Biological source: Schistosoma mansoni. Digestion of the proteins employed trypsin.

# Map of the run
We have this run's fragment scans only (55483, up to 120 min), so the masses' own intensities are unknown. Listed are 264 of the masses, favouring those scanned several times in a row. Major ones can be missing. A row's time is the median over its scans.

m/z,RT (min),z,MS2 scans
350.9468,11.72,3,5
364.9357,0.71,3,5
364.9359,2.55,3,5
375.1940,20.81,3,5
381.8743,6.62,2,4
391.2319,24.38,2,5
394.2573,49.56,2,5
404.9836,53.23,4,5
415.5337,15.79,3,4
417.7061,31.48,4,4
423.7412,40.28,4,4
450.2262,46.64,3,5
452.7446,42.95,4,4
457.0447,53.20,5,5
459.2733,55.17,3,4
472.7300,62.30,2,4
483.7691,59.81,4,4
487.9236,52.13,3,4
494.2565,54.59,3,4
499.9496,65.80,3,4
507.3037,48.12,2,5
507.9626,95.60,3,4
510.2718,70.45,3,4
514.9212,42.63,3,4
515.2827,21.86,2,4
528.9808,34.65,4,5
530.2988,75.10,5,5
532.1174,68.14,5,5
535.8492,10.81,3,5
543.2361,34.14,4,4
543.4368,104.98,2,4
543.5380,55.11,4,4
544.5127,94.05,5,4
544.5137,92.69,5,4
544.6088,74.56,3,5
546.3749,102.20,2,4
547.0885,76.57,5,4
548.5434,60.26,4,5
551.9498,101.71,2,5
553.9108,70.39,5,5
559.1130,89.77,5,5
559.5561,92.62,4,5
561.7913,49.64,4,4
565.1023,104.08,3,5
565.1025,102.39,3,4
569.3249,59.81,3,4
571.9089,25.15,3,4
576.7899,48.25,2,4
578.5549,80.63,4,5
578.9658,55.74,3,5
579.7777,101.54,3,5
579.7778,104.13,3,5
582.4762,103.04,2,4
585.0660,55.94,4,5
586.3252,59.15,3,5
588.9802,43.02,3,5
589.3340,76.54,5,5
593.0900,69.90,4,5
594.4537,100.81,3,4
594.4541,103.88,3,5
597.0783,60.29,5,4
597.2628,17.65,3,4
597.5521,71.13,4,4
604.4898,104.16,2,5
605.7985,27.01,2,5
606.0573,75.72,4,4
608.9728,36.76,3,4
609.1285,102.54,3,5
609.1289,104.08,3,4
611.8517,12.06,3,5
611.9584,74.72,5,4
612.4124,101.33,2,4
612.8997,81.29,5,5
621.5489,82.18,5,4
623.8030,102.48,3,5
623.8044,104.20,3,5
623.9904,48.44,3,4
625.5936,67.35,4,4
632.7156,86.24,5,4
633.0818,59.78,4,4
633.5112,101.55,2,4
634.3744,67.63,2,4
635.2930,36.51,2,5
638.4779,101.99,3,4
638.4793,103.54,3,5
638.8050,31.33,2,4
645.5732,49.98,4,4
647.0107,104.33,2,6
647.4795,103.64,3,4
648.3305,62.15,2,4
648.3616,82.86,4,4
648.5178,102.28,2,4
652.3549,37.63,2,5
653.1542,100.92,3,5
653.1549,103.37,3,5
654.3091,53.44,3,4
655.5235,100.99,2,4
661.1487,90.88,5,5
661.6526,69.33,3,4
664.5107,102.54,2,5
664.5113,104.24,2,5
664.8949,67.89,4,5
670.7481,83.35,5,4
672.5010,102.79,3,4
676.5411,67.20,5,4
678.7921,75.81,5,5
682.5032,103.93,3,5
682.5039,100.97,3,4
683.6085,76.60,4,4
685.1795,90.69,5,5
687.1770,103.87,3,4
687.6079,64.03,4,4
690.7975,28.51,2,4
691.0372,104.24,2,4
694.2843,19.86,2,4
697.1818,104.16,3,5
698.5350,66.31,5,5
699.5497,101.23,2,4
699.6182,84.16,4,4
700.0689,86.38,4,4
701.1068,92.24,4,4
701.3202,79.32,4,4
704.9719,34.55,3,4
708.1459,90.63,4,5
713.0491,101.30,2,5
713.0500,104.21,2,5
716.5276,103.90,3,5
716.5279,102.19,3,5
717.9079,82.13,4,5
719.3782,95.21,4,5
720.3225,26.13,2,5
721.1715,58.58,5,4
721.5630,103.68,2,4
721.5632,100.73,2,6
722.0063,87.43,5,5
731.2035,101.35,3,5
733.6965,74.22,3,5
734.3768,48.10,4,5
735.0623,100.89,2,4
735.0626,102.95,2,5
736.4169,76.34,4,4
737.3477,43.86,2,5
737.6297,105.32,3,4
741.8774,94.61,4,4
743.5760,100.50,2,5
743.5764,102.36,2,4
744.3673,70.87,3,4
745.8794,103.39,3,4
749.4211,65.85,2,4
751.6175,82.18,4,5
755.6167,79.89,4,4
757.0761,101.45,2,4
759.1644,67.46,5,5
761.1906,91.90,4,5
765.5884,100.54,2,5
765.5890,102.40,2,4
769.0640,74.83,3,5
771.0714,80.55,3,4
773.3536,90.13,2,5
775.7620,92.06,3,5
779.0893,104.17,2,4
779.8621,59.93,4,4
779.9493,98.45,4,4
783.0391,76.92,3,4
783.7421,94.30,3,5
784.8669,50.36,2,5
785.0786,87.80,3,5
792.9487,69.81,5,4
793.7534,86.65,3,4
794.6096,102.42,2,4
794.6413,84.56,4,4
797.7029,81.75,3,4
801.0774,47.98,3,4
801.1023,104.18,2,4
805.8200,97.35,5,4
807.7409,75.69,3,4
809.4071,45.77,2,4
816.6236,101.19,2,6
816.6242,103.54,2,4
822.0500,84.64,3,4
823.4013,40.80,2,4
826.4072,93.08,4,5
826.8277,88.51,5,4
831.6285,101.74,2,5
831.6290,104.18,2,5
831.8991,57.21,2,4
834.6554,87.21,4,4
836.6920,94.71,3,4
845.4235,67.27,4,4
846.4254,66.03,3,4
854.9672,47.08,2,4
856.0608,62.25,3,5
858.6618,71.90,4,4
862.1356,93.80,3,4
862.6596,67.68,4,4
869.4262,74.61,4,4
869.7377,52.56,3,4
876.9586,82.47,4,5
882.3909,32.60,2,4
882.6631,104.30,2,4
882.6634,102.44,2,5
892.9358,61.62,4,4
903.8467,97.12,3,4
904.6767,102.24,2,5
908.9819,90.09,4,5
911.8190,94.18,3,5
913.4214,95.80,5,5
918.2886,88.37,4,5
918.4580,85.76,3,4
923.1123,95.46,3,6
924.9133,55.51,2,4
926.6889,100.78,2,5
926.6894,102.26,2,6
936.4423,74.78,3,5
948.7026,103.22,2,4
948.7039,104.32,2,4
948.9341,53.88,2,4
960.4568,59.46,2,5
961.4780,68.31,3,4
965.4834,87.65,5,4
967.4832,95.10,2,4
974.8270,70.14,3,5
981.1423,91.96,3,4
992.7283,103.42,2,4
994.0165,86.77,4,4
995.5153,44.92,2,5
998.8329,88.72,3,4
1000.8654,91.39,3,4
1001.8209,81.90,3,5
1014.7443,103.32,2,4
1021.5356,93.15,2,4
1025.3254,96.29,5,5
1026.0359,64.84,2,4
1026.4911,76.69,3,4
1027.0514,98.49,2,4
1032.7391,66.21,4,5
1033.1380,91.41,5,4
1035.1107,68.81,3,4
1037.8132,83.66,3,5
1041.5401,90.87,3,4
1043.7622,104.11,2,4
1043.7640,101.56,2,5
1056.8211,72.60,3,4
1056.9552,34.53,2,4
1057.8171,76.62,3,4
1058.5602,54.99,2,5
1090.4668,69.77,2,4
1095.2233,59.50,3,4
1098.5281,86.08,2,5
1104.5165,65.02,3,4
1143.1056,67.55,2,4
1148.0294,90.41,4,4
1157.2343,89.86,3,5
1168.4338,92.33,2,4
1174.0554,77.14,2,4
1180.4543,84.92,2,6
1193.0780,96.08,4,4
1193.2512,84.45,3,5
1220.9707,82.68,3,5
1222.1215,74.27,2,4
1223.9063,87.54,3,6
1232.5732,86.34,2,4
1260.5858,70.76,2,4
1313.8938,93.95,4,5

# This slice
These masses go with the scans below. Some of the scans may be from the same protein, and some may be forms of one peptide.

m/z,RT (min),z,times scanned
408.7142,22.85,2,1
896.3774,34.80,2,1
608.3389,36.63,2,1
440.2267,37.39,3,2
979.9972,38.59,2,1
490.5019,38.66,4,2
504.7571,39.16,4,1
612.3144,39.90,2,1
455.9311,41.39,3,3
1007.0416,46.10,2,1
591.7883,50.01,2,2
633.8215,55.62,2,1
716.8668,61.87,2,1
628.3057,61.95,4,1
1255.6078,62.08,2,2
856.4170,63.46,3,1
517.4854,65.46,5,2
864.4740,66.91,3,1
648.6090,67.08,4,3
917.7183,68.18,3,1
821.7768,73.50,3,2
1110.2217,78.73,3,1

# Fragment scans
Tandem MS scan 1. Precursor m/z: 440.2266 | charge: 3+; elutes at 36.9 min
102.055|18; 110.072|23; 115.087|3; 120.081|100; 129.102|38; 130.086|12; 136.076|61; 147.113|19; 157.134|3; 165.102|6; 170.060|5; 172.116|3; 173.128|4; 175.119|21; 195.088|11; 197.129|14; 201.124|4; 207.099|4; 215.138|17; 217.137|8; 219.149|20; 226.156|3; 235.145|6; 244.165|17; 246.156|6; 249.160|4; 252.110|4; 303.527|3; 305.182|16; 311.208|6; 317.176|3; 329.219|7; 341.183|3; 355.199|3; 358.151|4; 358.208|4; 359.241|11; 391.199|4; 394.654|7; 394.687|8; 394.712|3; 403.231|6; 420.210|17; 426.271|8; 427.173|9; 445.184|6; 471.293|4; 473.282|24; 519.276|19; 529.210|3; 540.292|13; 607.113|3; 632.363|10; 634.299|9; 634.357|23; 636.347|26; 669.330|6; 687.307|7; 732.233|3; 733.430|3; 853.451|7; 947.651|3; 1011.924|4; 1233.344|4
Rank 1: GHYSIEIVDGTK
P(correct): 99%
From: Ribosome maturation protein SBDS (G4VJ59)
Peaks accounted for: {"E immonium": 102.055, "H immonium": 110.072, "y1-H2O": 129.102, "y1-NH3": 130.086, "Y immonium": 136.076, "y1": 147.113, "b2": 195.088, "y3": 305.182, "b3": 358.151, "y4": 420.210, "b4-H2O": 427.173, "b4": 445.184, "y5": 519.276, "y6": 632.363, "b6": 687.307}

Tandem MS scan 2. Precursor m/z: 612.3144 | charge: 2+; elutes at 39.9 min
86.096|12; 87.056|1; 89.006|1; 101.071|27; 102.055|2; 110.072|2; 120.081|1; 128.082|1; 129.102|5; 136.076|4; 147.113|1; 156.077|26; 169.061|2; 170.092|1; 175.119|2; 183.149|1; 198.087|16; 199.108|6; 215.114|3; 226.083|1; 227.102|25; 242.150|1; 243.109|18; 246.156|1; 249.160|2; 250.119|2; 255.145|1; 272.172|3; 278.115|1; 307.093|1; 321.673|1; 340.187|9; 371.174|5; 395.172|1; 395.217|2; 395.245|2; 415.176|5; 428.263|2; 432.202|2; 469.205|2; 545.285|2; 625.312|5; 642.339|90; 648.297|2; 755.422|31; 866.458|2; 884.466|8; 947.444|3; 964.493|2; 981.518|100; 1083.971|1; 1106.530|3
Rank 1: [+57.0215]-ANPEIPIC[+57.0215]PR
P(correct): 70%
Close rivals: anything else (prob. 30%)
From: Alpha-1,4 glucan phosphorylase (A0A3Q0KNL7), if the peptide is right
Peaks accounted for: {"L/I immonium": 86.096, "N immonium": 87.056, "a1": 101.071, "E immonium": 102.055, "y1": 175.119, "PE-CO internal": 199.108, "a2": 215.114, "b2-NH3": 226.083, "PE internal": 227.102, "b2": 243.109, "y2-NH3": 255.145, "y2": 272.172, "y5^2": 321.673, "PEI internal": 340.187, "PIC[+57.0215] internal": 371.174, "y3-NH3": 415.176, "y3": 432.202, "b4": 469.205, "y4": 545.285, "y5-NH3": 625.312, "y5": 642.339, "y6": 755.422, "y7-H2O": 866.458, "y7": 884.466, "y8-NH3": 964.493, "y8": 981.518}

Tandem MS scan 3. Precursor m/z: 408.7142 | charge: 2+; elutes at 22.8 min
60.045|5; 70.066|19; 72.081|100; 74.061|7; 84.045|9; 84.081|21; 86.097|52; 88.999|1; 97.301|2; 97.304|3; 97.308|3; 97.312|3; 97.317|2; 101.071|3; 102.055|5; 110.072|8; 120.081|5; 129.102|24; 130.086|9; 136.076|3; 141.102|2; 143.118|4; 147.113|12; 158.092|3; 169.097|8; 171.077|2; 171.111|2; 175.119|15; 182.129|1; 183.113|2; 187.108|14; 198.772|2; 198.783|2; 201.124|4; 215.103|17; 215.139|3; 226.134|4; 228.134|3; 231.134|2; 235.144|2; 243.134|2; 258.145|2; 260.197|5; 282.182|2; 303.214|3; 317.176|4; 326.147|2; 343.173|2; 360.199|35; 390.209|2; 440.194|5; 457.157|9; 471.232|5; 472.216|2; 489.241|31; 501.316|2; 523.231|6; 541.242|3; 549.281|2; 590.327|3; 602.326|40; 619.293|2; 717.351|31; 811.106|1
Rank 1: VDLEGQR
P(correct): 99%
From: Putative rab5 (A0A3Q0KES8)
Peaks accounted for: {"V immonium": 72.081, "E-H2O immonium": 84.045, "L/I immonium": 86.097, "Q immonium": 101.071, "E immonium": 102.055, "y1-NH3": 158.092, "y1": 175.119, "a2": 187.108, "b2": 215.103, "LE-CO internal": 215.139, "LE internal": 243.134, "y3-NH3": 343.173, "y3": 360.199, "y4-H2O": 471.232, "y4-NH3": 472.216, "y4": 489.241, "y5": 602.326, "y6": 717.351}

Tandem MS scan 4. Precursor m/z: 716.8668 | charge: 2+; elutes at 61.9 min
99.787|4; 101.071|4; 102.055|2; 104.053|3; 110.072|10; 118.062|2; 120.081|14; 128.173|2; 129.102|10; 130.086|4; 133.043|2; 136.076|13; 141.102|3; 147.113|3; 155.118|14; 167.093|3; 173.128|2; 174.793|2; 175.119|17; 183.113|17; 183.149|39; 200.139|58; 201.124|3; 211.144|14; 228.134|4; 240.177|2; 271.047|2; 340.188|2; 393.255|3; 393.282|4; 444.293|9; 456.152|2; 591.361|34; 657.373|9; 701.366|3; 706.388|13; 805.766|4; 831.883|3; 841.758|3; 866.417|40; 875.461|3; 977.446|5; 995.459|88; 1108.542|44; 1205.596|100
Rank 1: NIPLEC[+57.0215]DFGVLR
P(correct): 99%
From: Diacylglycerol kinase (A0A3Q0KRN9)
Peaks accounted for: {"E immonium": 102.055, "F immonium": 120.081, "C(cam) immonium": 133.043, "y1": 175.119, "IP-CO internal": 183.149, "a2": 200.139, "IP internal": 211.144, "b2": 228.134, "PLE internal": 340.188, "y4": 444.293, "y5": 591.361, "y6": 706.388, "y7": 866.417, "y8-H2O": 977.446, "y8": 995.459, "y9": 1108.542, "y10": 1205.596}

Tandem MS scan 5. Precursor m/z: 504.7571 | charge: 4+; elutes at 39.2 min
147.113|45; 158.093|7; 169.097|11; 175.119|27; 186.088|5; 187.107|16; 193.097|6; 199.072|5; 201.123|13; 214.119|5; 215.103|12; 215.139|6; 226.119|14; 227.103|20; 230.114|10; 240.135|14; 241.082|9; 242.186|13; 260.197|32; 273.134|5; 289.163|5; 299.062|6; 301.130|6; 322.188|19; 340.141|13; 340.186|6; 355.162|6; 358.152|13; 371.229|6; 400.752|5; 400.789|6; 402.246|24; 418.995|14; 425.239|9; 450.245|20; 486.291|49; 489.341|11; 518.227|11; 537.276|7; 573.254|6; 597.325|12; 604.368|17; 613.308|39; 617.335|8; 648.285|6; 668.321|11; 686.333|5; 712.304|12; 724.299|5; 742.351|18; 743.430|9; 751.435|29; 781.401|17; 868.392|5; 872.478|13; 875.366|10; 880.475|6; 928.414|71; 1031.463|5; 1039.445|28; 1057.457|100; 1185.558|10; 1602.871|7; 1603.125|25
Rank 1: [+57.0215]-VGYHPQEYIEKEPELK
P(correct): 70%
Close rivals: anything else (prob. 30%)
From: Alpha-1,4 glucan phosphorylase (A0A3Q0KNL7), if the peptide is right
Peaks accounted for: {"y1": 147.113, "b2": 214.119, "y2-H2O": 242.186, "y2": 260.197, "y3-H2O": 371.229, "y4": 486.291, "y5-H2O": 597.325, "y6": 743.430, "b7": 868.392, "y7": 872.478, "b8": 1031.463}

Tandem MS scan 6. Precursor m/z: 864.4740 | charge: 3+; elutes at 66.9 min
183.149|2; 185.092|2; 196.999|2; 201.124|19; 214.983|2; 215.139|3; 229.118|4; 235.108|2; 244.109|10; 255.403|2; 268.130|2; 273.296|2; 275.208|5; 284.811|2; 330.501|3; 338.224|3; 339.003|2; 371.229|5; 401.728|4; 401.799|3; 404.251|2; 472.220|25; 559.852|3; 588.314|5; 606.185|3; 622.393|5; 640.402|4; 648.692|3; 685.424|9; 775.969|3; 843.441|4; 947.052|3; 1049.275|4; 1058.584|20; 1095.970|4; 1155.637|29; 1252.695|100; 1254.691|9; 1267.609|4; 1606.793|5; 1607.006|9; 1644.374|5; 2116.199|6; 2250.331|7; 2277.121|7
Rank 1: DIWGVEPSTIKLPPPFEPAIEKK
P(correct): 90%
From: Alpha-1,4 glucan phosphorylase (A0A3Q0KNL7)
Peaks accounted for: {"PS internal": 185.092, "a2": 201.124, "TI internal": 215.139, "b2": 229.118, "WG internal": 244.109, "y2": 275.208, "IEK internal": 371.229, "y3": 404.251, "b4": 472.220, "PSTIKL internal": 640.402, "y6": 685.424, "y9": 1058.584, "y10": 1155.637, "y11": 1252.695}

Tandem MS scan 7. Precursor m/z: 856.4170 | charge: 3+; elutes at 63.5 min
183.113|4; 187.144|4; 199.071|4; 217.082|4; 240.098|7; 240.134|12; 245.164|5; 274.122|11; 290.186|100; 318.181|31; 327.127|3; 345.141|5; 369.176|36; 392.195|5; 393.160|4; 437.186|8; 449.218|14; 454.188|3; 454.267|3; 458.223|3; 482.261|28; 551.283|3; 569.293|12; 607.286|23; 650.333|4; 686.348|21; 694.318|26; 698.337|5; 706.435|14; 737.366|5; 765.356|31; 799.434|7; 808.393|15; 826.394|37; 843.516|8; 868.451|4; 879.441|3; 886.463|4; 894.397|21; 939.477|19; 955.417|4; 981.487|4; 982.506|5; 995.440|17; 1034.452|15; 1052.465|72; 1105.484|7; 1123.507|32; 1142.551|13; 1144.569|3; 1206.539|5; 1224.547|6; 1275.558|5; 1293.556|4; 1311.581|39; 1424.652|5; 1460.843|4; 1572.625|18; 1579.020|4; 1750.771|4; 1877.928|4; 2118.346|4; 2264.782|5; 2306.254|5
Rank 1: [+57.0215]-IFPAAELSEQISTAGTEASGTGNMK
P(correct): 65%
Close rivals: anything else (prob. 35%)
From: Alpha-1,4 glucan phosphorylase (A0A3Q0KNL7), if the peptide is right
Peaks accounted for: {"SE-H2O internal": 199.071, "SE internal": 217.082, "PAA internal": 240.134, "a2": 290.186, "b2": 318.181, "SEQ-H2O internal": 327.127, "SEQ internal": 345.141, "PAAE internal": 369.176, "y3": 392.195, "y4": 449.218, "LSEQ internal": 458.223, "PAAEL internal": 482.261, "PAAELS internal": 569.293, "y6": 607.286, "b6": 686.348, "y7": 694.318, "y8": 765.356, "b7": 799.434, "b8-H2O": 868.451, "b8": 886.463, "y9": 894.397, "y10": 995.440, "y11-H2O": 1034.452, "y11": 1052.465, "y12-H2O": 1105.484, "y12": 1123.507, "y13-H2O": 1206.539, "y13": 1224.547, "y14": 1311.581}

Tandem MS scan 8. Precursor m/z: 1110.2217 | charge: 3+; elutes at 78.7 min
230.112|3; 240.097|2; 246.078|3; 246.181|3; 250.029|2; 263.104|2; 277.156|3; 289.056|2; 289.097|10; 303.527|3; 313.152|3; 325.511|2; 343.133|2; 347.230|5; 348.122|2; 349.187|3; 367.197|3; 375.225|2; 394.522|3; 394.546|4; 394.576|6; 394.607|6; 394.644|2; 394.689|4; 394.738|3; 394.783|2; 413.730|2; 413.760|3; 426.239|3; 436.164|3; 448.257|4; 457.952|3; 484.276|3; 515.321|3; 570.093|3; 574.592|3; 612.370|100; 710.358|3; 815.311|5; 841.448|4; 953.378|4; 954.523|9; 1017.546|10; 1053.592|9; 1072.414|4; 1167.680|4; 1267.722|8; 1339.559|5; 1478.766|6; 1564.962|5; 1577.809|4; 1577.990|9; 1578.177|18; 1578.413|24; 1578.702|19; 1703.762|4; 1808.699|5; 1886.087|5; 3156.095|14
Rank 1: C[+57.0215]QFSEYQEATIGAAYLTQTIVLNDPPATVK
P(correct): 90%
From: Putative rab5 (A0A3Q0KES8)
Peaks accounted for: {"TQ internal": 230.112, "y2": 246.181, "YL internal": 277.156, "b2": 289.097, "y3": 347.230, "PPAT internal": 367.197, "b3": 436.164, "y5": 515.321, "y6": 612.370, "b6": 815.311, "y8": 841.448, "y9": 954.523, "y10": 1053.592, "b8": 1072.414, "y12": 1267.722, "b11-H2O": 1339.559}

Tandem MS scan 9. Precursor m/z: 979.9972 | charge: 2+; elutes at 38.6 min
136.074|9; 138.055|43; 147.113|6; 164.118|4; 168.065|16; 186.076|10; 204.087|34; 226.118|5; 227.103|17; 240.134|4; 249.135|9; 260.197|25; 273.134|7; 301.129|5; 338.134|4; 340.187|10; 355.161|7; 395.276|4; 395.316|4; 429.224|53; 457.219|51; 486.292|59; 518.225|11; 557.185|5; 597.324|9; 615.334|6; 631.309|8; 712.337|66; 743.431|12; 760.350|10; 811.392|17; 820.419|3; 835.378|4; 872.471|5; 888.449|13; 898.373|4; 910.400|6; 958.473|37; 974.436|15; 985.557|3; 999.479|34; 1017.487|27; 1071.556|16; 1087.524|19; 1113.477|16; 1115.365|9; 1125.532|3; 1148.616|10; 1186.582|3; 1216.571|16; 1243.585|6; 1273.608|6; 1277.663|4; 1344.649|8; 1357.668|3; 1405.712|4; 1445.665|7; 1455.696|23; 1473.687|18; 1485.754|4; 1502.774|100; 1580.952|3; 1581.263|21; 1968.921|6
Rank 1: VGYHPQEYIEKEPELK
P(correct): 99%
From: Alpha-1,4 glucan phosphorylase (A0A3Q0KNL7)
Peaks accounted for: {"Y immonium": 136.074, "y1": 147.113, "PQ internal": 226.118, "EP internal": 227.103, "y2": 260.197, "YH-CO internal": 273.134, "YH internal": 301.129, "PEL internal": 340.187, "PQE internal": 355.161, "a4": 429.224, "b4": 457.219, "y4": 486.292, "PQEY internal": 518.225, "y5-H2O": 597.324, "y5": 615.334, "PQEYI internal": 631.309, "y6": 743.431, "PQEYIE internal": 760.350, "y13^2": 820.419, "y7": 872.471, "b8": 974.436, "y8": 985.557, "b9": 1087.524, "y9": 1148.616, "b10": 1216.571, "y10": 1277.663, "b11": 1344.649, "y11": 1405.712, "b12-H2O": 1455.696, "y12-NH3": 1485.754, "y12": 1502.774}

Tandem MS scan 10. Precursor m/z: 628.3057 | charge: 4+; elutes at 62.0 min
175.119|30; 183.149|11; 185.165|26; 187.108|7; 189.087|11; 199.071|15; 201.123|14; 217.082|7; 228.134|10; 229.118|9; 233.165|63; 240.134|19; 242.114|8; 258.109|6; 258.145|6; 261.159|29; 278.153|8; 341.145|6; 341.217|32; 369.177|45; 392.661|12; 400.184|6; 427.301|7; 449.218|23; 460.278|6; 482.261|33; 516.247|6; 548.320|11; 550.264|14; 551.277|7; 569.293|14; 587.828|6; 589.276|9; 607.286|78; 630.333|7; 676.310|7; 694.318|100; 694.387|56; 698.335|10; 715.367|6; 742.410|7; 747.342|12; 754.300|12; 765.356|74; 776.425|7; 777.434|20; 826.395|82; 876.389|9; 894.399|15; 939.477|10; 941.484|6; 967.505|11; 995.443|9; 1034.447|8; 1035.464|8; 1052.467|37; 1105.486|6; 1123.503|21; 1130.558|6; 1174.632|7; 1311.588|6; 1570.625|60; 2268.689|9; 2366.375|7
Rank 1: IFPAAELSEQISTAGTEASGTGNMK
P(correct): 99%
From: Alpha-1,4 glucan phosphorylase (A0A3Q0KNL7)
Peaks accounted for: {"ST internal": 189.087, "SE-H2O internal": 199.071, "LS internal": 201.123, "SE internal": 217.082, "a2": 233.165, "PAA internal": 240.134, "EQ internal": 258.109, "b2": 261.159, "y2": 278.153, "PAAE internal": 369.177, "y4": 449.218, "PAAEL internal": 482.261, "y5": 550.264, "PAAELS internal": 569.293, "y6-H2O": 589.276, "y6": 607.286, "y7-H2O": 676.310, "y7": 694.318, "b7": 742.410, "y8-H2O": 747.342, "y8": 765.356, "y9-H2O": 876.389, "y9": 894.399, "y10": 995.443, "y11-H2O": 1034.447, "y11": 1052.467, "y12-H2O": 1105.486, "y12": 1123.503, "y14": 1311.588}

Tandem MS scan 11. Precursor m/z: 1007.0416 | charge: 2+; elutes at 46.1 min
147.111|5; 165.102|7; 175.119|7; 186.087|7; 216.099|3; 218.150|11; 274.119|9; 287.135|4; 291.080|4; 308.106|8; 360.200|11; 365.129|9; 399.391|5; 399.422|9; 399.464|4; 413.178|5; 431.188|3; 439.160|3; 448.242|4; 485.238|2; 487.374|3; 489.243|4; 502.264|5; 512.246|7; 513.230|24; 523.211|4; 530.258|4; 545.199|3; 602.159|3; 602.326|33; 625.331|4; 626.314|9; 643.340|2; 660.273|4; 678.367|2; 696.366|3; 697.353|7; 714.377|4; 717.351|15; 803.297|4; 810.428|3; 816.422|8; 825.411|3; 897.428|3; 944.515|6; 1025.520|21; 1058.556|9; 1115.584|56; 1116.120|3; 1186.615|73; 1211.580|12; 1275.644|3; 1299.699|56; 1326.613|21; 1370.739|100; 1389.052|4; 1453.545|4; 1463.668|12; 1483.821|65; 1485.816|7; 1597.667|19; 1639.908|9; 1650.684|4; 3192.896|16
Against scan 3, this peptide measures about 1196.65 Da heavier. Recurring here: that scan's y1, y3, y4, y5 and y6.
Rank 1: ANTSGVIALAGNKVDLEGQR
P(correct): 99%
From: Putative rab5 (A0A3Q0KES8)
Peaks accounted for: {"y1": 175.119, "b2": 186.087, "NT internal": 216.099, "b3": 287.135, "y3": 360.200, "b5-H2O": 413.178, "b5": 431.188, "y4": 489.243, "a6": 502.264, "b6-H2O": 512.246, "b6-NH3": 513.230, "b6": 530.258, "y5": 602.326, "b7-H2O": 625.331, "b7-NH3": 626.314, "b7": 643.340, "b8-H2O": 696.366, "b8-NH3": 697.353, "b8": 714.377, "y6": 717.351, "b9-NH3": 810.428, "y7": 816.422, "y8": 944.515, "y9": 1058.556, "y10": 1115.584, "y11": 1186.615, "y12": 1299.699, "y13": 1370.739, "y14": 1483.821, "y16": 1639.908}

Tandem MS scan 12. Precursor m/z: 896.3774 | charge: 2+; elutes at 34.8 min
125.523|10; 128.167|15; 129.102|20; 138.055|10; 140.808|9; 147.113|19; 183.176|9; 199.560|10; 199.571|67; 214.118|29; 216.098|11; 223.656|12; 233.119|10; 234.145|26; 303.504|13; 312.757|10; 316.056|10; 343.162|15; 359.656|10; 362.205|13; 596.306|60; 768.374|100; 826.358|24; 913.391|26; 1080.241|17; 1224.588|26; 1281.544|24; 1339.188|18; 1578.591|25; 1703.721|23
Rank 1: VNEFNQM[+15.9949]SDDSFQSK
P(correct): 99%
From: Lipid scramblase CLPTM1L (A0A3Q0KP13)
Peaks accounted for: {"y1-H2O": 129.102, "y1": 147.113, "b2": 214.118, "y2": 234.145, "b3": 343.162, "y3": 362.205, "y5": 596.306, "y7": 826.358, "y8": 913.391}

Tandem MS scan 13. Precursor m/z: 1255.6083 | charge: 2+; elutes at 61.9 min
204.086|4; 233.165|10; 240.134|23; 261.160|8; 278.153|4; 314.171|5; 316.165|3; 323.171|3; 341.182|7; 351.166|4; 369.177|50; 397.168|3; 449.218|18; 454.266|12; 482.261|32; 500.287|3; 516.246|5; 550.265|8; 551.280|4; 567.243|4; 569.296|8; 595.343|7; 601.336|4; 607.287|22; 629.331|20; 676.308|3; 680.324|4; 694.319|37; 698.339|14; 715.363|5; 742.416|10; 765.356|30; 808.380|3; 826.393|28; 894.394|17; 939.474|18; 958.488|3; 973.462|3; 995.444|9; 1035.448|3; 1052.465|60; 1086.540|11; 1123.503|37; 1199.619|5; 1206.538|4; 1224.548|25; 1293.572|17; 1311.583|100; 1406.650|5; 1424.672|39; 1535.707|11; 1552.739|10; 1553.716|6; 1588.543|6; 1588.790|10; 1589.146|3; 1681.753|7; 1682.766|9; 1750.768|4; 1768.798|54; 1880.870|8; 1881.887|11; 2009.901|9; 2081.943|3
Same neutral mass as scan 10, at another charge and at about the same time. Recurring here: scan 10's y6, y7, y8, y9, y10, y11, y12 and y14.
Rank 1: IFPAAELSEQISTAGTEASGTGNMK
P(correct): 99%
From: Alpha-1,4 glucan phosphorylase (A0A3Q0KNL7)
Peaks accounted for: {"a2": 233.165, "PAA internal": 240.134, "b2": 261.160, "y2": 278.153, "AEL internal": 314.171, "FPA internal": 316.165, "PAAE internal": 369.177, "y4": 449.218, "PAAEL internal": 482.261, "b5": 500.287, "y5": 550.265, "PAAELS internal": 569.296, "a6": 601.336, "y6": 607.287, "b6": 629.331, "y7-H2O": 676.308, "y7": 694.319, "b7": 742.416, "y8": 765.356, "y9": 894.394, "b9": 958.488, "y10": 995.444, "y11-NH3": 1035.448, "y11": 1052.465, "b10": 1086.540, "y12": 1123.503, "b11": 1199.619, "y13-H2O": 1206.538, "y13": 1224.548, "y14-H2O": 1293.572, "y14": 1311.583, "y15-H2O": 1406.650, "y15": 1424.672, "y16-NH3": 1535.707, "y16": 1552.739, "y17": 1681.753, "y17 iso1": 1682.766, "y18": 1768.798, "y19": 1881.887, "y21": 2081.943}

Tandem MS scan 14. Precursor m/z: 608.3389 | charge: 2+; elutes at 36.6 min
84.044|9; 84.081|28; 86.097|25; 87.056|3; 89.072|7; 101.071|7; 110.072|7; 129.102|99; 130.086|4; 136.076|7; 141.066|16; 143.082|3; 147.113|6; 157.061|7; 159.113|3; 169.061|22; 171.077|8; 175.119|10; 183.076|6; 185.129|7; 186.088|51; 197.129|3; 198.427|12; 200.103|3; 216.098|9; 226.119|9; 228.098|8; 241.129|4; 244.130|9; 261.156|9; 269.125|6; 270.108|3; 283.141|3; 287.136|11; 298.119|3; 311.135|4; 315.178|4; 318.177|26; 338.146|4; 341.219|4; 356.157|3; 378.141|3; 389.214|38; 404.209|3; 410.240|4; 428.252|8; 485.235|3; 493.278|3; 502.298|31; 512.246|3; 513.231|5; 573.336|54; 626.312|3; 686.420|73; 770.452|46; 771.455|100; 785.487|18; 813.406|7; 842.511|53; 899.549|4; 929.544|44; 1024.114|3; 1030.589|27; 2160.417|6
Against scan 11, the neutral mass is about 797.41 Da lighter. The peaks in common include that scan's b2 and b3. Shifted by that mass: that scan's y8 to 147.113 (y1 here), y9 to 261.156 (y2 here), y10 to 318.177 (y3 here), y11 to 389.214 (y4 here), y12 to 502.298 (y5 here).
Rank 1: ANTSGVIALAGNK
P(correct): 99%
From: Putative rab5 (A0A3Q0KES8)
Peaks accounted for: {"K-NH3 immonium": 84.081, "L/I immonium": 86.097, "N immonium": 87.056, "y1-H2O": 129.102, "y1-NH3": 130.086, "y1": 147.113, "b2-NH3": 169.061, "IA internal": 185.129, "b2": 186.088, "NT internal": 216.098, "y2-NH3": 244.130, "y2": 261.156, "b3-H2O": 269.125, "b3-NH3": 270.108, "b3": 287.136, "y3": 318.177, "GVIA internal": 341.219, "b4-H2O": 356.157, "y4": 389.214, "y5": 502.298, "b6-H2O": 512.246, "b6-NH3": 513.231, "y6": 573.336, "b7-NH3": 626.312, "y7": 686.420, "y8": 785.487, "y9": 842.511, "y10": 929.544, "y11": 1030.589}

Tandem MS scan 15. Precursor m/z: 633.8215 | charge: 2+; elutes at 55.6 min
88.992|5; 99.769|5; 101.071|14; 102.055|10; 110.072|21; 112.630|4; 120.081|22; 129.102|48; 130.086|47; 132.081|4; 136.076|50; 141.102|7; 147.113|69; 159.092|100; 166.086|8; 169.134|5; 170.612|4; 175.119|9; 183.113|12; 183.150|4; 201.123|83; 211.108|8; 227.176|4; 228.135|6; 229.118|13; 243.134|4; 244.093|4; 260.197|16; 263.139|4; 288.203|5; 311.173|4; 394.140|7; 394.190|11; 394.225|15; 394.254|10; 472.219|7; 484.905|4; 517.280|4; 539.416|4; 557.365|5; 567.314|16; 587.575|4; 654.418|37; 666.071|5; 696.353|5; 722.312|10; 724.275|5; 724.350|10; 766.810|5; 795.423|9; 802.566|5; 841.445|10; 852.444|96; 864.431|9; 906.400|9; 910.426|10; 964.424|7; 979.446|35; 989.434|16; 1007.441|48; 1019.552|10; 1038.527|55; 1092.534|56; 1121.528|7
Rank 1: DIWGVEPSTIK with a sodium ion in place of a proton (+21.982 Da); the site is not settled
P(correct): 90%
From: Alpha-1,4 glucan phosphorylase (A0A3Q0KNL7)
Peaks accounted for: {"y1-H2O": 129.102, "y1-NH3": 130.086, "y1": 147.113, "W immonium": 159.092, "a2": 201.123, "b2-H2O": 211.108, "b2": 229.118, "y2": 260.197, "b4": 472.219, "y6": 696.353, "b6": 722.312, "y7": 795.423, "y8": 852.444, "b8": 906.400, "a9": 979.446, "b9-H2O": 989.434, "b9": 1007.441, "y9": 1038.527}

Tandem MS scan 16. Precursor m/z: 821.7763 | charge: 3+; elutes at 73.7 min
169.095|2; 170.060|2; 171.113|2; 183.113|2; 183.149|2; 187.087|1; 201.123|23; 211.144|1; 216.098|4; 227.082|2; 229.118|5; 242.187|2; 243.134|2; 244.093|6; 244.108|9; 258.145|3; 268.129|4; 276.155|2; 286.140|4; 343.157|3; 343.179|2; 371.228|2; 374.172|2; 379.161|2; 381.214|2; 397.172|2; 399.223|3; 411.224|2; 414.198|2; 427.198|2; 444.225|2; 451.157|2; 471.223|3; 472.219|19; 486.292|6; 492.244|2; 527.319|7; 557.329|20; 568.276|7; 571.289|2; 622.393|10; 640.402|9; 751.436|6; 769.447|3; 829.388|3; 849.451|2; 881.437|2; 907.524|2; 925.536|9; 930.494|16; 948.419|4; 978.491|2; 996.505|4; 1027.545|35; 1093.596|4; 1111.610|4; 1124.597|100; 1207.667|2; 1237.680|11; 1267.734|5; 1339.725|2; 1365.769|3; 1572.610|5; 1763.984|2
Against scan 6, the neutral mass is about 128.09 Da lighter. Recurring here: that scan's b2 and b4. Moved by the same mass: scan 6's y3 to 276.155 (y2 here), y6 to 557.329 (y5 here), y9 to 930.494 (y8 here), y10 to 1027.545 (y9 here), y11 to 1124.597 (y10 here).
Rank 1: DIWGVEPSTIKLPPPFEPAIEK
P(correct): 95%
From: Alpha-1,4 glucan phosphorylase (A0A3Q0KNL7)
Peaks accounted for: {"PA internal": 169.095, "LP-CO internal": 183.149, "a2": 201.123, "LP internal": 211.144, "b2": 229.118, "IK internal": 242.187, "IE internal": 243.134, "WG internal": 244.108, "y2-H2O": 258.145, "GVE-H2O internal": 268.129, "y2": 276.155, "GVE internal": 286.140, "WGV internal": 343.179, "y3-H2O": 371.228, "PFE internal": 374.172, "PSTI internal": 399.223, "EPAI internal": 411.224, "a4": 444.225, "PPFE internal": 471.223, "b4": 472.219, "PSTIK internal": 527.319, "y5": 557.329, "PPPFE internal": 568.276, "b5": 571.289, "PSTIKL internal": 640.402, "y8": 930.494, "y9": 1027.545, "y10": 1124.597, "y11": 1237.680, "b12": 1339.725, "y12": 1365.769, "y16": 1763.984}

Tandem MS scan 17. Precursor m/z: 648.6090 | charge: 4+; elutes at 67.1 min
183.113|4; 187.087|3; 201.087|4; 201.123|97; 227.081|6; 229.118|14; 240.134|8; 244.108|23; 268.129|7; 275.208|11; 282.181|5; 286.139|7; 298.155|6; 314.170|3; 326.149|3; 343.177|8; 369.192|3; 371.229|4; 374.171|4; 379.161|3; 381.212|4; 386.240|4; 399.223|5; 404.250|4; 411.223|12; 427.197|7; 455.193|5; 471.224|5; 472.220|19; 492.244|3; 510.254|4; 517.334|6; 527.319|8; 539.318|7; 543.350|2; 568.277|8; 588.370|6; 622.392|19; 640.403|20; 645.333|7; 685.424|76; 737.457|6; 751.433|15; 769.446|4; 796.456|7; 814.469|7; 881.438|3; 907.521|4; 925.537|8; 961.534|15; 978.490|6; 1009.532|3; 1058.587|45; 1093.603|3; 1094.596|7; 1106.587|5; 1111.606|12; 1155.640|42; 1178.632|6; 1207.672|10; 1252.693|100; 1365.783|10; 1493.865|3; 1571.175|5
Same neutral mass as scan 6, at another charge and at about the same time. Recurring here: scan 6's b2, b4, y2, y3, y6, y9, y10 and y11.
Rank 1: DIWGVEPSTIKLPPPFEPAIEKK
P(correct): 98%
From: Alpha-1,4 glucan phosphorylase (A0A3Q0KNL7)
Peaks accounted for: {"a2": 201.123, "b2": 229.118, "WG internal": 244.108, "GVE-H2O internal": 268.129, "y2": 275.208, "PAI internal": 282.181, "GVE internal": 286.139, "AIE internal": 314.170, "WGV internal": 343.177, "IEK internal": 371.229, "PFE internal": 374.171, "y3-H2O": 386.240, "y7-NH3^2": 399.223, "y3": 404.250, "EPAI internal": 411.223, "PPFE internal": 471.224, "b4": 472.220, "y4": 517.334, "PSTIK internal": 527.319, "PAIEK internal": 539.318, "PPPFE internal": 568.277, "y5": 588.370, "PSTIKL internal": 640.403, "y6": 685.424, "y7-H2O": 796.456, "y7": 814.469, "y8": 961.534, "y9": 1058.587, "b20^2": 1094.596, "y10": 1155.640, "y11": 1252.693, "y12": 1365.783, "y13": 1493.865}

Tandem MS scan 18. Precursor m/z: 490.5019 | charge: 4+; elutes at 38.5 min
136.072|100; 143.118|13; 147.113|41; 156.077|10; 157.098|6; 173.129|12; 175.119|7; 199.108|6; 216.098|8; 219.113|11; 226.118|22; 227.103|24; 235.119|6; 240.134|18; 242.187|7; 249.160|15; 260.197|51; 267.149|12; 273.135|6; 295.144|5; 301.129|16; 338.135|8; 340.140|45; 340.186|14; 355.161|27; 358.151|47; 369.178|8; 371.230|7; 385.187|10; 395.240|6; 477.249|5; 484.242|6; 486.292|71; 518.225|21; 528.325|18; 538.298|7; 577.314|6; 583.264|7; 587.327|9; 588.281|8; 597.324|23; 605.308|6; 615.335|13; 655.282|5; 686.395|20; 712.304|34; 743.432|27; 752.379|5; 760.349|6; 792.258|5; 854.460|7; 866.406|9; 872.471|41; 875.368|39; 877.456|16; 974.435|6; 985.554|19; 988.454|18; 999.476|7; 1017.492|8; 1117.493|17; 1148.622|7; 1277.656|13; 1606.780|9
The same neutral mass as scan 9, in a different charge state and at about the same time. The peaks in common include that scan's y2, y4, y5, y6, y7, y8, y9 and y10.
Rank 1: VGYHPQEYIEKEPELK
P(correct): 99%
From: Alpha-1,4 glucan phosphorylase (A0A3Q0KNL7)
Peaks accounted for: {"y1": 147.113, "b2": 157.098, "y2-H2O": 242.187, "y2": 260.197, "PEL internal": 340.186, "PQE internal": 355.161, "GYH internal": 358.151, "y3-H2O": 371.230, "EKEP internal": 484.242, "y4": 486.292, "PQEY internal": 518.225, "y5-H2O": 597.324, "y5": 615.335, "y6": 743.432, "PQEYIE internal": 760.349, "y7-H2O": 854.460, "y7": 872.471, "b8": 974.435, "y8": 985.554, "y9": 1148.622, "y10": 1277.656}

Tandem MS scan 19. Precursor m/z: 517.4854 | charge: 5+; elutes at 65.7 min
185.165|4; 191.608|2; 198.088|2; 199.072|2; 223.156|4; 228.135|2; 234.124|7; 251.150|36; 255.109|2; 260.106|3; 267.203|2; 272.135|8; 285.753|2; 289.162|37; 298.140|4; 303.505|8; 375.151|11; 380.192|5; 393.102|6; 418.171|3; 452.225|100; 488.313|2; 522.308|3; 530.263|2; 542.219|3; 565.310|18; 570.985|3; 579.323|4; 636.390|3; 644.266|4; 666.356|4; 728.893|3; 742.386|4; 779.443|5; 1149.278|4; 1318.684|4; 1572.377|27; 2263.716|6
Rank 1: IHEYKRQLLNC[+57.0215]LHVITLYNR
P(correct): 90%
From: Alpha-1,4 glucan phosphorylase (A0A3Q0KNL7)
Peaks accounted for: {"a2": 223.156, "LN internal": 228.135, "b2": 251.150, "b4^2": 272.135, "y2": 289.162, "b3": 380.192, "y3": 452.225, "y4": 565.310, "y5": 666.356, "y6": 779.443}

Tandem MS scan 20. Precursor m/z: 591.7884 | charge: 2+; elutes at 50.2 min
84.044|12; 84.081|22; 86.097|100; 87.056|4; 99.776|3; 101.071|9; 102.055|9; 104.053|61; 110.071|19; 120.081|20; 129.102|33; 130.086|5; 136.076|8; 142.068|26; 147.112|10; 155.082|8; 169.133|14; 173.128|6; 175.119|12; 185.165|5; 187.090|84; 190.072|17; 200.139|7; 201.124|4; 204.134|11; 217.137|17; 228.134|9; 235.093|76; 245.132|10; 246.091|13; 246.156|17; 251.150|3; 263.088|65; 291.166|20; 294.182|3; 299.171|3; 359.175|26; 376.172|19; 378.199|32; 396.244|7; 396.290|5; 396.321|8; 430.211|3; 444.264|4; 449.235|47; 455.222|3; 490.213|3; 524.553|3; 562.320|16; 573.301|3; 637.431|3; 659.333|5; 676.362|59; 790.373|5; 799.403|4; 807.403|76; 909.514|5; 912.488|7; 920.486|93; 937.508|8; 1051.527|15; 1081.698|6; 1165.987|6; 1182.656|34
Rank 1: MMLMNIASSGK
P(correct): 99%
From: Alpha-1,4 glucan phosphorylase (A0A3Q0KNL7)
Peaks accounted for: {"K-NH3 immonium": 84.081, "L/I immonium": 86.097, "N immonium": 87.056, "M immonium": 104.053, "y1-H2O": 129.102, "y1-NH3": 130.086, "y1": 147.112, "NI-CO internal": 200.139, "y2": 204.134, "ML-CO internal": 217.137, "NI internal": 228.134, "a2": 235.093, "ML internal": 245.132, "MN internal": 246.091, "b2": 263.088, "y3": 291.166, "NIA internal": 299.171, "LMN internal": 359.175, "b3": 376.172, "y4": 378.199, "MNIA internal": 430.211, "y5": 449.235, "MLMN internal": 490.213, "y6": 562.320, "y7-NH3": 659.333, "y7": 676.362, "y8-NH3": 790.373, "y8": 807.403, "y9": 920.486, "y10": 1051.527}

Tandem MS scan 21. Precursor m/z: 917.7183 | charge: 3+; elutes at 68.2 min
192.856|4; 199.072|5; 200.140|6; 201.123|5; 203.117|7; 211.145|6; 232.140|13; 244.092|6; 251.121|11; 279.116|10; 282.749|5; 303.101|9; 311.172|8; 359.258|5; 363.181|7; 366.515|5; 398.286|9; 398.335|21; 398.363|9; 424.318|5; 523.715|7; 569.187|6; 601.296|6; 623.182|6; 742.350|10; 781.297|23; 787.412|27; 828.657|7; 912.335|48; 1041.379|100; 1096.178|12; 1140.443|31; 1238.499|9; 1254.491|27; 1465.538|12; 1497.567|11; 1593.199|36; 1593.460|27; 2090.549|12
Rank 1: FMLNGAMTVGTMDGANVEMC[+57.0215]EEMGR
P(correct): 90%
From: Alpha-1,4 glucan phosphorylase (A0A3Q0KNL7)
Peaks accounted for: {"TV internal": 201.123, "y2": 232.140, "DGA internal": 244.092, "a2": 251.121, "b2": 279.116, "y3": 363.181, "y6": 781.297, "y7": 912.335, "y8": 1041.379, "y9": 1140.443, "y10": 1254.491, "y13": 1497.567}

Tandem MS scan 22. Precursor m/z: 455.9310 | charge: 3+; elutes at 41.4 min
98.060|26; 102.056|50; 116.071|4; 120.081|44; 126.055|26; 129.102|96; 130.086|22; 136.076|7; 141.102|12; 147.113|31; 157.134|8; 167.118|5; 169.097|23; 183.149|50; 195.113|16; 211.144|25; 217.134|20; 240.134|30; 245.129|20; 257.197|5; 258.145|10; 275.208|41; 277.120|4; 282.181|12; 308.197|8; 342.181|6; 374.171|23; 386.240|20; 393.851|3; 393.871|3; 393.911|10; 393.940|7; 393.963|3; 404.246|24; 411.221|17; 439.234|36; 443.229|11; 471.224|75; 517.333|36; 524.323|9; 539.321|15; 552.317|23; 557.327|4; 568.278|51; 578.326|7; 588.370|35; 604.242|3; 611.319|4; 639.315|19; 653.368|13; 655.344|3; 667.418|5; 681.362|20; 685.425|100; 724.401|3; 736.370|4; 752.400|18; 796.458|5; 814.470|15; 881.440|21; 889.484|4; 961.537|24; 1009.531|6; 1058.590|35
Against scan 6, the neutral mass is about 1225.63 Da lighter. Shared peaks include that scan's y2, y3, y6 and y9.
Rank 1: LPPPFEPAIEKK
P(correct): 99%
From: Alpha-1,4 glucan phosphorylase (A0A3Q0KNL7)
Peaks accounted for: {"E immonium": 102.056, "F immonium": 120.081, "y1-H2O": 129.102, "y1-NH3": 130.086, "PA-CO internal": 141.102, "y1": 147.113, "PP-CO internal": 167.118, "PA internal": 169.097, "a2": 183.149, "PP internal": 195.113, "b2": 211.144, "PF-CO internal": 217.134, "EK-H2O internal": 240.134, "PF internal": 245.129, "y2-H2O": 257.197, "EK internal": 258.145, "y2": 275.208, "FE internal": 277.120, "PAI internal": 282.181, "b3": 308.197, "PPF internal": 342.181, "PFE internal": 374.171, "y3-H2O": 386.240, "y3": 404.246, "EPAI internal": 411.221, "PPPF internal": 439.234, "PPFE internal": 471.224, "y4": 517.333, "a5": 524.323, "PAIEK internal": 539.321, "b5": 552.317, "PPPFE internal": 568.278, "y10^2": 578.326, "y5": 588.370, "PPFEPA internal": 639.315, "a6": 653.368, "PFEPAI internal": 655.344, "y6-H2O": 667.418, "b6": 681.362, "y6": 685.425, "y7-H2O": 796.458, "y7": 814.470, "y8": 961.537, "y9": 1058.590}

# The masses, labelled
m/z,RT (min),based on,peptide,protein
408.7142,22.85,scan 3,VDLEGQR,Putative rab5 (A0A3Q0KES8)
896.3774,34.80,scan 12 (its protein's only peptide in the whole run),VNEFNQM[+15.9949]SDDSFQSK,Lipid scramblase CLPTM1L (A0A3Q0KP13) (rests on one peptide)
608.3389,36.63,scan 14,ANTSGVIALAGNK,Putative rab5 (A0A3Q0KES8)
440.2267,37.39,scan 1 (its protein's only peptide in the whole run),GHYSIEIVDGTK,Ribosome maturation protein SBDS (G4VJ59) (rests on one peptide)
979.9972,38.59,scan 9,VGYHPQEYIEKEPELK,"Alpha-1,4 glucan phosphorylase (A0A3Q0KNL7)"
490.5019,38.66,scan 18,VGYHPQEYIEKEPELK,"Alpha-1,4 glucan phosphorylase (A0A3Q0KNL7)"
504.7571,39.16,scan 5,[+57.0215]-VGYHPQEYIEKEPELK (uncertain),"Alpha-1,4 glucan phosphorylase (A0A3Q0KNL7), if the peptide is right"
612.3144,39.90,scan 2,[+57.0215]-ANPEIPIC[+57.0215]PR (uncertain),"Alpha-1,4 glucan phosphorylase (A0A3Q0KNL7), if the peptide is right"
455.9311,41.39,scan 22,LPPPFEPAIEKK,"Alpha-1,4 glucan phosphorylase (A0A3Q0KNL7)"
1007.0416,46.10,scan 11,ANTSGVIALAGNKVDLEGQR,Putative rab5 (A0A3Q0KES8)
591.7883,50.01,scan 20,MMLMNIASSGK,"Alpha-1,4 glucan phosphorylase (A0A3Q0KNL7)"
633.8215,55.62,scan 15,"DIWGVEPSTIK plus a sodium ion in place of a proton (+21.982 Da), site not determined","Alpha-1,4 glucan phosphorylase (A0A3Q0KNL7)"
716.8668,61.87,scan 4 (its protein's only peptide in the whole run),NIPLEC[+57.0215]DFGVLR,Diacylglycerol kinase (A0A3Q0KRN9) (rests on one peptide)
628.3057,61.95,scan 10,IFPAAELSEQISTAGTEASGTGNMK,"Alpha-1,4 glucan phosphorylase (A0A3Q0KNL7)"
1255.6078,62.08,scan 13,IFPAAELSEQISTAGTEASGTGNMK,"Alpha-1,4 glucan phosphorylase (A0A3Q0KNL7)"
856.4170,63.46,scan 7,[+57.0215]-IFPAAELSEQISTAGTEASGTGNMK (uncertain),"Alpha-1,4 glucan phosphorylase (A0A3Q0KNL7), if the peptide is right"
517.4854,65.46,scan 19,IHEYKRQLLNC[+57.0215]LHVITLYNR,"Alpha-1,4 glucan phosphorylase (A0A3Q0KNL7)"
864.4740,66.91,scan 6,DIWGVEPSTIKLPPPFEPAIEKK,"Alpha-1,4 glucan phosphorylase (A0A3Q0KNL7)"
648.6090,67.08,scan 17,DIWGVEPSTIKLPPPFEPAIEKK,"Alpha-1,4 glucan phosphorylase (A0A3Q0KNL7)"
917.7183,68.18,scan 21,FMLNGAMTVGTMDGANVEMC[+57.0215]EEMGR,"Alpha-1,4 glucan phosphorylase (A0A3Q0KNL7)"
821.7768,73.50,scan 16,DIWGVEPSTIKLPPPFEPAIEK,"Alpha-1,4 glucan phosphorylase (A0A3Q0KNL7)"
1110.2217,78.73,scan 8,C[+57.0215]QFSEYQEATIGAAYLTQTIVLNDPPATVK,Putative rab5 (A0A3Q0KES8)

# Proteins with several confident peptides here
- Scans 3, 8, 11 and 14: 4 peptides of Putative rab5 (A0A3Q0KES8). These scans cover residues 29-58 and 110-129 of its 198 residues.
- Scans 6, 9, 10, 13, 15, 16, 17, 18, 19, 20, 21 and 22: 9 peptides of Alpha-1,4 glucan phosphorylase (A0A3Q0KNL7). These scans cover residues 566-585, 652-701, 720-735, 796-806 and 819-841 of its 841 residues. Scans 2, 5 and 7 may belong here too.